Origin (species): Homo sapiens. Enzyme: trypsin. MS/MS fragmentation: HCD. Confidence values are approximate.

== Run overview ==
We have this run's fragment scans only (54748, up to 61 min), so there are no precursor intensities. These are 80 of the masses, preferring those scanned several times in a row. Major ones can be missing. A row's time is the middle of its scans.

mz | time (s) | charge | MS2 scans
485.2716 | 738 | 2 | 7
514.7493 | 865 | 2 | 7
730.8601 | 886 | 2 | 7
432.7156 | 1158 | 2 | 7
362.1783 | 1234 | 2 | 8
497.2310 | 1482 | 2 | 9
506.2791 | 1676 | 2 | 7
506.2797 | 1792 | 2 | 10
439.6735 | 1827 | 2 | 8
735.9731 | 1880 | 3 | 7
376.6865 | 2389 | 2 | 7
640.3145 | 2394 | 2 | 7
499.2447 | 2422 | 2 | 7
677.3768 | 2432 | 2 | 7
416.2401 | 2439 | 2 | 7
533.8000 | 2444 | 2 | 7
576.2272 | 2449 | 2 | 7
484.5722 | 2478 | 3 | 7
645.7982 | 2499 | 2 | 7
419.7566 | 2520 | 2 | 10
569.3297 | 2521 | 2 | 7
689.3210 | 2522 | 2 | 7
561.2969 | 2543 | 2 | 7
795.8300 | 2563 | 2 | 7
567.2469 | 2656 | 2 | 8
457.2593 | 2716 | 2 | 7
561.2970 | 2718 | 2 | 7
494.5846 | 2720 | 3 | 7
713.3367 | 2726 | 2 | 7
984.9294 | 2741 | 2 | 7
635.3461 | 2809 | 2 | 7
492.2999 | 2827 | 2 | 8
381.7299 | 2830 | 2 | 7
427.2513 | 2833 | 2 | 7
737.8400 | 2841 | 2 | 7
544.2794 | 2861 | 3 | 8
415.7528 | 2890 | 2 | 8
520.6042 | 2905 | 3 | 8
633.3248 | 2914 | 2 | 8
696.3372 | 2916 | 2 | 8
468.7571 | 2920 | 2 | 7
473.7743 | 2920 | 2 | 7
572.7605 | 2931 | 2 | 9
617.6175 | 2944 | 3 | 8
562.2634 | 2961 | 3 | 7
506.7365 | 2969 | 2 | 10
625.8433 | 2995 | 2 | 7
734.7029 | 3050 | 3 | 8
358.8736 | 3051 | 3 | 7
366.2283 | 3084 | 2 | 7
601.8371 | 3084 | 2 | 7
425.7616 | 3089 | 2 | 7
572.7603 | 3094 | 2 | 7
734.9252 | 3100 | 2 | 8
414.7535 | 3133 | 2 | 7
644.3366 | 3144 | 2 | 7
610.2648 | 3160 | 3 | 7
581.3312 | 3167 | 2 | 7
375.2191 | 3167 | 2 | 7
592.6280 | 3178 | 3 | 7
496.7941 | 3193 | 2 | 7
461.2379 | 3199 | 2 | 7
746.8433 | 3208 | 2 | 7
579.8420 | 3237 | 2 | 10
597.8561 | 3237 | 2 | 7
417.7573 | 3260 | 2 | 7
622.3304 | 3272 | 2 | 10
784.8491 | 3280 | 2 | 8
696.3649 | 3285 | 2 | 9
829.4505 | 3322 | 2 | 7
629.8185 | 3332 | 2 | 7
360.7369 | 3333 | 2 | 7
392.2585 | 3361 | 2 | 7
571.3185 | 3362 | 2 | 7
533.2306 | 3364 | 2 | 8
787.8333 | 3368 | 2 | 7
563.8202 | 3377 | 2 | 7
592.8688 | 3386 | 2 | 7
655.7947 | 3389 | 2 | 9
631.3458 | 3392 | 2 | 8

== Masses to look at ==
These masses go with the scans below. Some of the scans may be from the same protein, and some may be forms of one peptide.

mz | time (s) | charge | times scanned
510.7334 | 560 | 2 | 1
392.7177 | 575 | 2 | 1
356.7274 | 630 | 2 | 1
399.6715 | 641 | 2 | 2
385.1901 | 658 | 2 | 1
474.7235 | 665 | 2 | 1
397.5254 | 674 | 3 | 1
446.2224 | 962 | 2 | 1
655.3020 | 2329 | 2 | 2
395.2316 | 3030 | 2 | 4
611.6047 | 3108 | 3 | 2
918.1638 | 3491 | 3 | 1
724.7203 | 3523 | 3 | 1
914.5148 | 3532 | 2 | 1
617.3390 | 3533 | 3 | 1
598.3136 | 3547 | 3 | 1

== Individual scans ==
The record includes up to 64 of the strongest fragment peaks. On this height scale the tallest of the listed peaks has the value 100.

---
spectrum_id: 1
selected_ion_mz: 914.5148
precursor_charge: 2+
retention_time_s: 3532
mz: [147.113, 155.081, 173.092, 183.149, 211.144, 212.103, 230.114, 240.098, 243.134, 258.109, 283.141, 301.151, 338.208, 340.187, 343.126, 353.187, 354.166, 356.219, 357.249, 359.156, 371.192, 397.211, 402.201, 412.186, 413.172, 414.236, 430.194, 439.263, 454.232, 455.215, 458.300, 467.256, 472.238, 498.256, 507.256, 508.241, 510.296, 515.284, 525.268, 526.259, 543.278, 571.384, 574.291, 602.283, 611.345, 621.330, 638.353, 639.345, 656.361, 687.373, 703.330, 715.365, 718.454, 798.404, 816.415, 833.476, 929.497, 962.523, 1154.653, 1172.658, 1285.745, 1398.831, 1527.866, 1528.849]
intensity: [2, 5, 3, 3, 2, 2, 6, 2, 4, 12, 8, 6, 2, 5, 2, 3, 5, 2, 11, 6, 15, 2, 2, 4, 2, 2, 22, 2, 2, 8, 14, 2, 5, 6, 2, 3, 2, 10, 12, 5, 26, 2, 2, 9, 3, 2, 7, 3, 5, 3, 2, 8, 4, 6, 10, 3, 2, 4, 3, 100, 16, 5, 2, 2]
Fragment matches:
147.113	y1+ +K
357.249	y3+ +PL
458.300	y4+ +T
571.384	y5+ +I
718.454	y6+ +F
833.476	y7+ +D
962.523	y8+ +E
1172.658	y10+ +PI
1285.745	y11+ +I
1398.831	y12+ +L
1527.866	y13+ +E
173.092	b2+ +AT
301.151	b3+ +Q
430.194	b4+ +E
543.278	b5+ +L
656.361	b6+ +I
1154.653	y10-H2O+
155.081	b2-H2O+
283.141	b3-H2O+
412.186	b4-H2O+
413.172	b4-NH3+
525.268	b5-H2O+
638.353	b6-H2O+
402.201	a4+
515.284	a5+
183.149	internal IP-CO
211.144	internal IP
212.103	internal TQ-H2O
230.114	internal TQ
240.098	internal QE-H2O
243.134	internal EL
258.109	internal QE
338.208	internal ELI-H2O
340.187	internal PIE
356.219	internal ELI
359.156	internal TQE
371.192	internal QEL
455.215	internal PIED
472.238	internal TQEL
602.283	internal PIEDF
715.365	internal PIEDFI
Potential peptides:
1) ATQELIPIEDFITPLK	99%

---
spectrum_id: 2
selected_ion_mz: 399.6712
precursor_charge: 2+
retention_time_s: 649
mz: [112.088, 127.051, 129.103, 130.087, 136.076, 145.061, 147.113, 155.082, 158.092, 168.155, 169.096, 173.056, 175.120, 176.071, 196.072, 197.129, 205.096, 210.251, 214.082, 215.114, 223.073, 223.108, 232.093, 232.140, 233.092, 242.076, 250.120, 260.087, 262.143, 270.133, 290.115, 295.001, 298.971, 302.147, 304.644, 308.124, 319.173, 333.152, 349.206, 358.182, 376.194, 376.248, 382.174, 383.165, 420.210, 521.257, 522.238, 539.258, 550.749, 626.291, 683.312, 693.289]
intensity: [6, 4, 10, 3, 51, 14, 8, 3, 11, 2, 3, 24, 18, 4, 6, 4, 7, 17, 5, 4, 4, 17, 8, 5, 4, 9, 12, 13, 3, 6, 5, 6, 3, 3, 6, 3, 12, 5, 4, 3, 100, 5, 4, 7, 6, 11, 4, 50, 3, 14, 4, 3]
Fragment matches:
175.120	y1+ +R
232.140	y2+ +G
319.173	y3+ +S
376.194	y4+ +G
539.258	y5+ +Y
270.133	y5++
626.291	y6+ +S
683.312	y7+ +G
173.056	b2+ +DG
260.087	b3+ +S
158.092	y1-NH3+
215.114	y2-NH3+
302.147	y3-NH3+
358.182	y4-H2O+
304.644	y6-H2O++
333.152	y7-H2O++
242.076	b3-H2O+
145.061	a2+
232.093	a3+
290.115	internal GSY-H2O
308.124	internal GSY
112.088	imm R-NH3
136.076	imm Y
Potential peptides:
1) DGSYGSGR	90%

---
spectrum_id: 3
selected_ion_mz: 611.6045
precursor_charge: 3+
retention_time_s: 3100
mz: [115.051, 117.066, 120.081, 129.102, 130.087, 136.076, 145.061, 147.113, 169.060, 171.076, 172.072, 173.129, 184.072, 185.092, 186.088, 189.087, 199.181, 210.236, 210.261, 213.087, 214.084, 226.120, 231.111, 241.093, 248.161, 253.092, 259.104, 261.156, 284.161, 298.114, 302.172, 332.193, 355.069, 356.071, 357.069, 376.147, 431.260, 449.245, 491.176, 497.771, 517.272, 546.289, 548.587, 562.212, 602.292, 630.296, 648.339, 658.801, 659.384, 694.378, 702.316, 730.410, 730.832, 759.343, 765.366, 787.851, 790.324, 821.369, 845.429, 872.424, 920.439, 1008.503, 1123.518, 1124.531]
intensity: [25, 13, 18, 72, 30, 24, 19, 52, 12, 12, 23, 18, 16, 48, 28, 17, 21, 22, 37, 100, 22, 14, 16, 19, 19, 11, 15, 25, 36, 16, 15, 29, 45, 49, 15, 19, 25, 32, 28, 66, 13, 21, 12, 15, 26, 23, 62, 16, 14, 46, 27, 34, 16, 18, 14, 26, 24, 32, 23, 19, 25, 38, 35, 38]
Fragment matches: no ion series assigned
Potential peptides: unknown

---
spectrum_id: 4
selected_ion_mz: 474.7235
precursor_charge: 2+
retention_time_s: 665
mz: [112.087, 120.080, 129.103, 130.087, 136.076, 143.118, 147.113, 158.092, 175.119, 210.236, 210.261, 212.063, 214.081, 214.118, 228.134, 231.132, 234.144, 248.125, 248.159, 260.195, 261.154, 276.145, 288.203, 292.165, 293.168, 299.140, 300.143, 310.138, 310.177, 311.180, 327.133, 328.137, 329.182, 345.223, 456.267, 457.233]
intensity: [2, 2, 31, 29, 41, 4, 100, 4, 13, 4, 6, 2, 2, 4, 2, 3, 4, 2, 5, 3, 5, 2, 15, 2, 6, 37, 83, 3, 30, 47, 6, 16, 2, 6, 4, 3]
Fragment matches: no ion series assigned
Potential peptides: no confident match

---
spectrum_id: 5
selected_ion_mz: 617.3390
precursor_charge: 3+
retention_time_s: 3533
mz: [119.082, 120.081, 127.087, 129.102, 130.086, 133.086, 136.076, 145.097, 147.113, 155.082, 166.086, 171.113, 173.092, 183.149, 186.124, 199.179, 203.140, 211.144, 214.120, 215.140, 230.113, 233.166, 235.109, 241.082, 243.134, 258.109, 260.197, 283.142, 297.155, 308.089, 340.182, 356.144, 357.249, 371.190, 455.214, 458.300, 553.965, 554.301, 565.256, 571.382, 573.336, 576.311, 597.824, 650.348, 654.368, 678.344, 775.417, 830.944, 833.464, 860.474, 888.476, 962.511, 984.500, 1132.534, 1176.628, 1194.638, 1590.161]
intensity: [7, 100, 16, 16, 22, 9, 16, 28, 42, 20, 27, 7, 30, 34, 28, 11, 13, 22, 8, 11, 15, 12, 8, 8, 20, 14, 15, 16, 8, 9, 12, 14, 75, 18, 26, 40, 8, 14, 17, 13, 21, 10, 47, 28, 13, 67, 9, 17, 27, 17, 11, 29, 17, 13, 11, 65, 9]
Relative to scan 1, the neutral mass is about 21.98 Da heavier. Recurring here: scan 1's b2+, y1+, y3+, y4+, y5+ and y7+. Moved by the same mass: that scan's y8+ to 984.500, y10+ to 1194.638.
Fragment matches:
147.113	y1+ +K
260.197	y2+ +L
357.249	y3+ +P
458.300	y4+ +T
571.382	y5+ +I
833.464	y7+ +DF
984.500	y8+ +E(+21.98)
1194.638	y10+ +PI
597.824	y10++
654.368	y11++ +I
775.417	y13++ +EL
173.092	b2+ +AT
1132.534	b10+
129.102	y1-H2O+
130.086	y1-NH3+
1176.628	y10-H2O+
830.944	y14-NH3++
155.082	b2-H2O+
283.142	b3-H2O+
145.097	a2+
183.149	internal IP-CO
211.144	internal IP
215.140	internal IT
230.113	internal TQ
243.134	internal EL
258.109	internal QE
371.190	internal QEL
120.081	imm F
Potential peptides:
1) ATQELIPIEDFITPLK and a sodium ion in place of a proton (+21.982 Da), position not fixed by the fragments	90%

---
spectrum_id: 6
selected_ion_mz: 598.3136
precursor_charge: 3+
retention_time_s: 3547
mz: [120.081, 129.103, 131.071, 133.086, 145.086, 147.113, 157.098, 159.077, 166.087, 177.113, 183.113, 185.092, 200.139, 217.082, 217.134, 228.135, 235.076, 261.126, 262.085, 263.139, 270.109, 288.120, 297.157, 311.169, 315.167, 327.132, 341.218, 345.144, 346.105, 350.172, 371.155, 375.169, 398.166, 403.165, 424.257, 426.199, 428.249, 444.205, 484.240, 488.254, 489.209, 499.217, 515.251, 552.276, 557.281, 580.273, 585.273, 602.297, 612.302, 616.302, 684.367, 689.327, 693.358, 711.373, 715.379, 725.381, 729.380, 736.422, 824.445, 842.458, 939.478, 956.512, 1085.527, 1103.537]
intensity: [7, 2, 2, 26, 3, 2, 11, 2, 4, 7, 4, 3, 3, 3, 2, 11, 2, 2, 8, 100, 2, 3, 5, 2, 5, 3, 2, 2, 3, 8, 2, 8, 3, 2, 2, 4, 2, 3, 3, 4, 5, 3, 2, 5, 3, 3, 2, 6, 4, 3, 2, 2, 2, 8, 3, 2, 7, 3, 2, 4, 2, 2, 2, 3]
Fragment matches:
166.087	y1+ +F
263.139	y2+ +P
350.172	y3+ +S
157.098	b2+ +VG
228.135	b3+ +A
315.167	b4+ +S
444.205	b5+ +E
515.251	b6+ +A
616.302	b7+ +T
729.380	b8+ +L
842.458	b9+ +L
956.512	b10+ +N
1103.537	b11+ +M(+15.99)
297.157	b4-H2O+
426.199	b5-H2O+
711.373	b8-H2O+
824.445	b9-H2O+
939.478	b10-NH3+
1085.527	b11-H2O+
129.103	a2+
200.139	a3+
159.077	internal AS
185.092	internal SP
217.082	internal SE
261.126	internal M(+15.99)L
262.085	internal NM(+15.99)
270.109	internal ASE-H2O
288.120	internal ASE
341.218	internal LLN
345.144	internal GASE
375.169	internal LNM(+15.99)
428.249	internal LNIS
488.254	internal LLNM(+15.99)
120.081	imm F
Potential peptides:
1) VGASEATLLNM(+15.99)LNISPF	99%

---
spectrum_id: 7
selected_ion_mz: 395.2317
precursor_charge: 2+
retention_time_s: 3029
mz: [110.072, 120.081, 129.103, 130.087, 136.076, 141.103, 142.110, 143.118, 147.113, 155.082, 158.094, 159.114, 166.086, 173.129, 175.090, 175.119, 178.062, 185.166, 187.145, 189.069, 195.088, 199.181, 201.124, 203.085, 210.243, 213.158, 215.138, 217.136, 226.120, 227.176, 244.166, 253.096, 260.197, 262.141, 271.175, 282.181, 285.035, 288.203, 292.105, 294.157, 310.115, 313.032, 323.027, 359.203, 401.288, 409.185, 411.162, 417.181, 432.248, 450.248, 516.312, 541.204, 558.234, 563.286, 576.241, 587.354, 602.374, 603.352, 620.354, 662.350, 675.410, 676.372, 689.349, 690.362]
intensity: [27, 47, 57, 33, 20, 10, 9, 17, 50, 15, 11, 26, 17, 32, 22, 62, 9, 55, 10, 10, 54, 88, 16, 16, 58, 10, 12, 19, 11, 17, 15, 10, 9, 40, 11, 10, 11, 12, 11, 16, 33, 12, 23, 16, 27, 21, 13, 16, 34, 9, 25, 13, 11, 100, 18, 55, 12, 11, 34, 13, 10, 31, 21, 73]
Fragment matches:
147.113	y1+ +K
262.141	y2+ +D
432.248	y4+ +GL
563.286	y5+ +M
676.372	y6+ +I
227.176	b2+ +II
129.103	y1-H2O+
130.087	y1-NH3+
199.181	a2+
417.181	internal MGLD
Potential peptides:
1) IIMGLDK	98%

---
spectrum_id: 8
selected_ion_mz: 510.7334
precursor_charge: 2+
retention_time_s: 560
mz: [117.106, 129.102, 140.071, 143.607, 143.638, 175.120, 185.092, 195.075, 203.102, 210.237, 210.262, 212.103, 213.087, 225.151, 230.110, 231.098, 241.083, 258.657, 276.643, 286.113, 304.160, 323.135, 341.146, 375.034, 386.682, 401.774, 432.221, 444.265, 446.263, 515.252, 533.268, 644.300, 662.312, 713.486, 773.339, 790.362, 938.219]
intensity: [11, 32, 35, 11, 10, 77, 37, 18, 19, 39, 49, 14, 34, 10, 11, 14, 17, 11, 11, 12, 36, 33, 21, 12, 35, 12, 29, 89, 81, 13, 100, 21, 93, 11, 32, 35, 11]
Fragment matches:
175.120	y1+ +R
304.160	y2+ +E
432.221	y3+ +Q
533.268	y4+ +T
662.312	y5+ +E
790.362	y6+ +Q
231.098	b2+ +ET
515.252	y4-H2O+
644.300	y5-H2O+
773.339	y6-NH3+
386.682	y6-H2O++
213.087	b2-H2O+
341.146	b3-H2O+
203.102	a2+
Potential peptides:
1) ETQETQER	99%

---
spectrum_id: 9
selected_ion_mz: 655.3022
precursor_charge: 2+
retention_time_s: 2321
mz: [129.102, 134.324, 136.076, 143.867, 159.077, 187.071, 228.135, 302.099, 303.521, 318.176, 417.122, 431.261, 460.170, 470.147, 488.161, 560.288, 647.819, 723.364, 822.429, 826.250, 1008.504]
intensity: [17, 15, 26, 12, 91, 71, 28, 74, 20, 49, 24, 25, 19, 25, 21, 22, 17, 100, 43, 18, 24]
Fragment matches:
318.176	y3+ +NGK
431.261	y4+ +L
723.364	y6+ +YE
822.429	y7+ +V
1008.504	y9+ +DA
187.071	b2+ +DA
302.099	b3+ +D
417.122	b4+ +D
488.161	b5+ +A
129.102	y1-H2O+
470.147	b5-H2O+
159.077	a2+
228.135	internal LN
136.076	imm Y
Potential peptides:
1) DADDAVYELNGK	99%

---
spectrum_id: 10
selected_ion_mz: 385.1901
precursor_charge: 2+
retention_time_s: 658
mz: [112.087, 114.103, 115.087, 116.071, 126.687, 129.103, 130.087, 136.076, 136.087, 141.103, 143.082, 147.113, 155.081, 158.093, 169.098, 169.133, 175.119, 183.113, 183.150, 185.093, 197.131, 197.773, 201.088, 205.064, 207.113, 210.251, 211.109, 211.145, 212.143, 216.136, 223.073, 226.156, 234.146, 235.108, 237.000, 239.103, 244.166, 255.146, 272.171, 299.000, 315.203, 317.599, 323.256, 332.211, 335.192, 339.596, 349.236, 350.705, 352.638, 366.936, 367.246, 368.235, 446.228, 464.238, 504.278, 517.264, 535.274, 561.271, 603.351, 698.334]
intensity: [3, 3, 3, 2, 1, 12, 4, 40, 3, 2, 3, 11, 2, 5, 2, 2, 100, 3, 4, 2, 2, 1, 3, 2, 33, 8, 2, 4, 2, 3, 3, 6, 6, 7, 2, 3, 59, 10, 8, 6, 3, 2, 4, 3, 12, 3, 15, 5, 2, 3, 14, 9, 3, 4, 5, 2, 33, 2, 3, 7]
Fragment matches:
147.113	y1+ +K
234.146	y2+ +S
335.192	y3+ +T
464.238	y4+ +E
535.274	y5+ +A
698.334	y6+ +Y
235.108	b2+ +AY
129.103	y1-H2O+
130.087	y1-NH3+
216.136	y2-H2O+
446.228	y4-H2O+
517.264	y5-H2O+
207.113	a2+
136.076	imm Y
Potential peptides:
1) AYAETSK	99%

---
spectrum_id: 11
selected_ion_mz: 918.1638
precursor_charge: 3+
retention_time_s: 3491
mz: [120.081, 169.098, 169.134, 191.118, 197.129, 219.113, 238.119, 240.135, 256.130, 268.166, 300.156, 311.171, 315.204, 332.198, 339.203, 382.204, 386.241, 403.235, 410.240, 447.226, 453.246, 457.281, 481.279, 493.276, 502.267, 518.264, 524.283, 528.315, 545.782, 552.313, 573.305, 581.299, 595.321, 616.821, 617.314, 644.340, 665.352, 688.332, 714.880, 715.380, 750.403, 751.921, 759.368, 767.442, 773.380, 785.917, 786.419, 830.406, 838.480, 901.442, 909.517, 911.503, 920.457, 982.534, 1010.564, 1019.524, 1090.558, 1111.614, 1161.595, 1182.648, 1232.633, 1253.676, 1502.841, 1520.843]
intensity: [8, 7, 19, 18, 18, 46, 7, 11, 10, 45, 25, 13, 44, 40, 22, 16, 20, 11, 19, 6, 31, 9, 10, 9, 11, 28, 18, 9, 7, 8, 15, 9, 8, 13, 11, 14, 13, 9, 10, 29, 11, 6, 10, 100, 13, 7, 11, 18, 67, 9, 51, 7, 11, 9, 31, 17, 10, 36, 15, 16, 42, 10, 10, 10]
Fragment matches:
315.204	y3+ +PAK
386.241	y4+ +A
457.281	y5+ +A
528.315	y6+ +A
767.442	y9+ +PAA
838.480	y10+ +A
909.517	y11+ +A
1010.564	y12+ +T
1111.614	y13+ +T
1182.648	y14+ +A
1253.676	y15+ +A
1520.843	y18+ +PVA
219.113	b2+ +AF
332.198	b3+ +L
403.235	b4+ +A
518.264	b5+ +D
773.380	b8+ +PSA
920.457	b9+ +F
1019.524	b10+ +V
1090.558	b11+ +A
1161.595	b12+ +A
1232.633	b13+ +A
1502.841	y18-H2O+
751.921	y18-H2O++
191.118	a2+
169.098	internal AP
169.134	internal PV-CO
197.129	internal PV
238.119	internal PSA-H2O
240.135	internal AAP
256.130	internal PSA
268.166	internal APV
300.156	internal LAD
311.171	internal AAAP
339.203	internal AAPV
410.240	internal PVAAA
447.226	internal FLAD
453.246	internal PAAAAA
502.267	internal PSAFV
573.305	internal PSAFVA
120.081	imm F
Potential peptides:
1) AFLADPSAFVAAAPVAAATTAAPAAAAAPAK	99%

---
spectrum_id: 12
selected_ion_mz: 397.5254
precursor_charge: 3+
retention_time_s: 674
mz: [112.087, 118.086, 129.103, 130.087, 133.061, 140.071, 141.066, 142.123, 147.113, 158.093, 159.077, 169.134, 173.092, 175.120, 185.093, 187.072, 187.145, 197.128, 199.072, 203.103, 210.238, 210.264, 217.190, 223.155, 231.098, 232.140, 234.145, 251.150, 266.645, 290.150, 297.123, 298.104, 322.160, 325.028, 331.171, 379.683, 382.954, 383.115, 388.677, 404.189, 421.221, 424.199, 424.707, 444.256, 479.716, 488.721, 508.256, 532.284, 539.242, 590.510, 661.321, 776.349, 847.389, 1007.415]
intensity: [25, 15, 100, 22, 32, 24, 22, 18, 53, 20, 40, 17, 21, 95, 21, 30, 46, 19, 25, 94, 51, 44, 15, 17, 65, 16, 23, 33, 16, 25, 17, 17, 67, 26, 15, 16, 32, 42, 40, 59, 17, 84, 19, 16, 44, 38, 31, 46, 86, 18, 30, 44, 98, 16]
Fragment matches:
175.120	y1+ +R
290.150	y2+ +D
404.189	y3+ +N
532.284	y4+ +K
266.645	y4++
661.321	y5+ +E
331.171	y5++
776.349	y6+ +D
388.677	y6++
847.389	y7+ +A
424.199	y7++
488.721	y8++ +E
539.242	y9++ +T
158.093	y1-NH3+
322.160	y5-H2O++
379.683	y6-H2O++
479.716	y8-H2O++
197.128	b2-H2O+
187.145	a2+
159.077	internal AD-CO
187.072	internal AD
203.103	internal TE-CO
231.098	internal TE
112.087	imm R-NH3
Potential peptides:
1) ITEADEKNDR	99%

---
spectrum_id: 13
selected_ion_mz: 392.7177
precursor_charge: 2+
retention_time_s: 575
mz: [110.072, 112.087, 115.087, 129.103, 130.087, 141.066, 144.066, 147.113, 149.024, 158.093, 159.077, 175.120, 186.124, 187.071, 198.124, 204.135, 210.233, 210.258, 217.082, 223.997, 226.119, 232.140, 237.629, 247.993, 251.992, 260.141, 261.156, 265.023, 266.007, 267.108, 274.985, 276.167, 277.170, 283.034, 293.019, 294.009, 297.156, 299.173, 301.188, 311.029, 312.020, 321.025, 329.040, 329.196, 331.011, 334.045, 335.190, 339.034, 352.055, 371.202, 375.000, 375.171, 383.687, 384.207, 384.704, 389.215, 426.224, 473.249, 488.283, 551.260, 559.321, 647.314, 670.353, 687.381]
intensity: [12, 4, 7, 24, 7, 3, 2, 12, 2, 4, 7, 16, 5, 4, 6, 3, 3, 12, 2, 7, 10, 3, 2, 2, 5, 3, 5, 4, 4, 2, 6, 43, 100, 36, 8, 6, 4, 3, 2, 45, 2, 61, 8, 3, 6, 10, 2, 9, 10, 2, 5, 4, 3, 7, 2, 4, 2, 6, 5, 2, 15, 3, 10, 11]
Fragment matches:
147.113	y1+ +K
204.135	y2+ +G
261.156	y3+ +G
389.215	y4+ +Q
488.283	y5+ +V
559.321	y6+ +A
687.381	y7+ +Q
226.119	b2+ +PQ
297.156	b3+ +A
129.103	y1-H2O+
130.087	y1-NH3+
186.124	y2-H2O+
371.202	y4-H2O+
670.353	y7-NH3+
198.124	a2+
384.207	precursor-NH3++
Potential peptides:
1) PQAVQGGK	99%

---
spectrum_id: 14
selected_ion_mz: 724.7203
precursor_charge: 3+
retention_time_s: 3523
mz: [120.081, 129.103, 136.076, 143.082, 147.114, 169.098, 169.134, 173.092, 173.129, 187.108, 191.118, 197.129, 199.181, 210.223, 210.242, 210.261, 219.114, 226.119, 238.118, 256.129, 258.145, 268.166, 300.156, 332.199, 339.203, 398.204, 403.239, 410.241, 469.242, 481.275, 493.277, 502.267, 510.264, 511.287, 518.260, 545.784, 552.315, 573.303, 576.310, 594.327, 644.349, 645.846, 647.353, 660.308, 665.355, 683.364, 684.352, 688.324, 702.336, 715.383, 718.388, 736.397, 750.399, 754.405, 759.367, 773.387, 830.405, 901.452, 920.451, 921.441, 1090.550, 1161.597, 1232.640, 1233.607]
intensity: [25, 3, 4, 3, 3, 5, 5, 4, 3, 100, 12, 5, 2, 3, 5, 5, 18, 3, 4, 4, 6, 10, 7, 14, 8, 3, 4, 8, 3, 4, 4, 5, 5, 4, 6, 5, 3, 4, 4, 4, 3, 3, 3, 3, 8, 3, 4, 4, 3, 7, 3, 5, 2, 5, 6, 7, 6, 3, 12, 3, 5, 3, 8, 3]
Relative to scan 11, this peptide measures about 580.33 Da lighter. Recurring here: scan 11's b3+, b4+, b5+, b8+, b9+, b11+, b12+ and b13+. Moved by the same mass: scan 11's y9+ to 187.108 (y2+ here), y10+ to 258.145 (y3+ here).
Fragment matches:
187.108	y2+ +PA
258.145	y3+ +A
219.114	b2+ +AF
332.199	b3+ +L
403.239	b4+ +A
518.260	b5+ +D
702.336	b7+ +PS
773.387	b8+ +A
920.451	b9+ +F
1090.550	b11+ +VA
1161.597	b12+ +A
1232.640	b13+ +A
169.098	y2-H2O+
191.118	a2+
143.082	internal AA
169.134	internal PV-CO
173.092	internal AT
197.129	internal PV
238.118	internal PSA-H2O
256.129	internal PSA
268.166	internal APV
300.156	internal LAD
339.203	internal AAPV
410.241	internal PVAAA
502.267	internal PSAFV
511.287	internal PVAAAT
573.303	internal PSAFVA
120.081	imm F
Potential peptides:
1) AFLADPSAFVAAAPVAAATTAAPA	99%

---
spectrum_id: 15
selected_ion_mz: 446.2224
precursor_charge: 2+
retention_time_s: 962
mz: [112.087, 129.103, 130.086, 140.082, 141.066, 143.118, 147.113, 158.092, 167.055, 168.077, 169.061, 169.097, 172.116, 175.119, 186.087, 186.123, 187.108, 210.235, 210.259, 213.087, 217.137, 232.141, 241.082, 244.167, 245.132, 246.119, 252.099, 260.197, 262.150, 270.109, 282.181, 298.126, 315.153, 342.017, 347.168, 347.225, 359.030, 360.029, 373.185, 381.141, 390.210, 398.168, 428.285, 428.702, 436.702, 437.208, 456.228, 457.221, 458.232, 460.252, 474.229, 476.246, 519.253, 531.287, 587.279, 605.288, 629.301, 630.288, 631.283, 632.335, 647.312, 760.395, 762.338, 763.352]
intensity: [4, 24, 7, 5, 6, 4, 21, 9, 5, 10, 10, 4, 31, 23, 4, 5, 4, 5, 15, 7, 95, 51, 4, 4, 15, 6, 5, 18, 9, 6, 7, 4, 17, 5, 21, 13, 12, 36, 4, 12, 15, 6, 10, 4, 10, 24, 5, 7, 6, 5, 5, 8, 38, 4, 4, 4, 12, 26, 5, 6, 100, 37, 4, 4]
Fragment matches:
175.119	y1+ +R
390.210	y3+ +NT
519.253	y4+ +E
647.312	y5+ +Q
760.395	y6+ +L
245.132	b2+ +ML
158.092	y1-NH3+
629.301	y5-H2O+
630.288	y5-NH3+
315.153	y5-H2O++
217.137	a2+
112.087	imm R-NH3
Potential peptides:
1) MLQENTR	95%

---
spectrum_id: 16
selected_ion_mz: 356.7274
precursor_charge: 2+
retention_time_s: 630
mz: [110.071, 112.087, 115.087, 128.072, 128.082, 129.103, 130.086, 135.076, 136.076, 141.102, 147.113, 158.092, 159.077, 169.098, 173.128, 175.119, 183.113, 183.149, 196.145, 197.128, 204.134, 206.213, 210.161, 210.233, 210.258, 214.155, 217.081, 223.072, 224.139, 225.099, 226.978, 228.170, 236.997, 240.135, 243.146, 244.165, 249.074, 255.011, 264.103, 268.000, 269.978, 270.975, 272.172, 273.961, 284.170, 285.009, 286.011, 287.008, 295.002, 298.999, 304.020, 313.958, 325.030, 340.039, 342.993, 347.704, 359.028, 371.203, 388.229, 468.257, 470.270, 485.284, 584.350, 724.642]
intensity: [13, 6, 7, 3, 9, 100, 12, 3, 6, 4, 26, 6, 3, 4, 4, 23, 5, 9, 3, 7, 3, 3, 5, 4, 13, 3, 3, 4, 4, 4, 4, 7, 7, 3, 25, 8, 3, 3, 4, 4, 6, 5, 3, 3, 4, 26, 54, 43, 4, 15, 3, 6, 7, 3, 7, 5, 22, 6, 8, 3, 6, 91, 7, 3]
Fragment matches:
175.119	y1+ +R
388.229	y4+ +AAA
485.284	y5+ +P
243.146	y5++
584.350	y6+ +V
228.170	b2+ +KV
158.092	y1-NH3+
371.203	y4-NH3+
468.257	y5-NH3+
284.170	y6-NH3++
210.161	b2-H2O+
240.135	internal PAA
112.087	imm R-NH3
Potential peptides:
1) KVPAAAR	95%

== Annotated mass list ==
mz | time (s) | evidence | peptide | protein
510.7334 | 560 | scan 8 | ETQETQER | MTIF3
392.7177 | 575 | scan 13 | PQAVQGGK | MTIF3
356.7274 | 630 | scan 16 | KVPAAAR | RPLP0 (or a close relative)
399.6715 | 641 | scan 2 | DGSYGSGR | SRSF4
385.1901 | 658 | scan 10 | AYAETSK | MAGEB2
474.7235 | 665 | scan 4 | unassigned | -
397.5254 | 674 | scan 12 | ITEADEKNDR | MRPL46
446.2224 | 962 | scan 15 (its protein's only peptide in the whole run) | MLQENTR | TAF1 (rests on one peptide)
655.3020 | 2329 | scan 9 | DADDAVYELNGK | SRSF6 (or a close relative)
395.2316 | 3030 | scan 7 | IIMGLDK | NCBP2
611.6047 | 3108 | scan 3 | unassigned | -
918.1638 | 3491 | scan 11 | AFLADPSAFVAAAPVAAATTAAPAAAAAPAK | RPLP0
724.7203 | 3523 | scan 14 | AFLADPSAFVAAAPVAAATTAAPA | RPLP0
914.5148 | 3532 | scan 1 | ATQELIPIEDFITPLK | MRPL40
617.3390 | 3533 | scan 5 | ATQELIPIEDFITPLK with a sodium ion in place of a proton (+21.982 Da); the site is not settled | MRPL40
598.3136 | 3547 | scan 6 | VGASEATLLNM(+15.99)LNISPF | RPLP0 (or a close relative)

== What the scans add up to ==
- Scans 6, 11, 14 and 16: 4 peptides of Large ribosomal subunit protein uL10 (RPLP0, P05388). These scans cover residues 106-112, 167-183 and 267-297 of its 317 residues. 2 of the peptides could also come from a close relative.
- Scans 8 and 13: 2 peptides of Translation initiation factor IF-3, mitochondrial (MTIF3, Q9H2K0). These scans cover residues 227-234 and 253-260 of its 278 residues.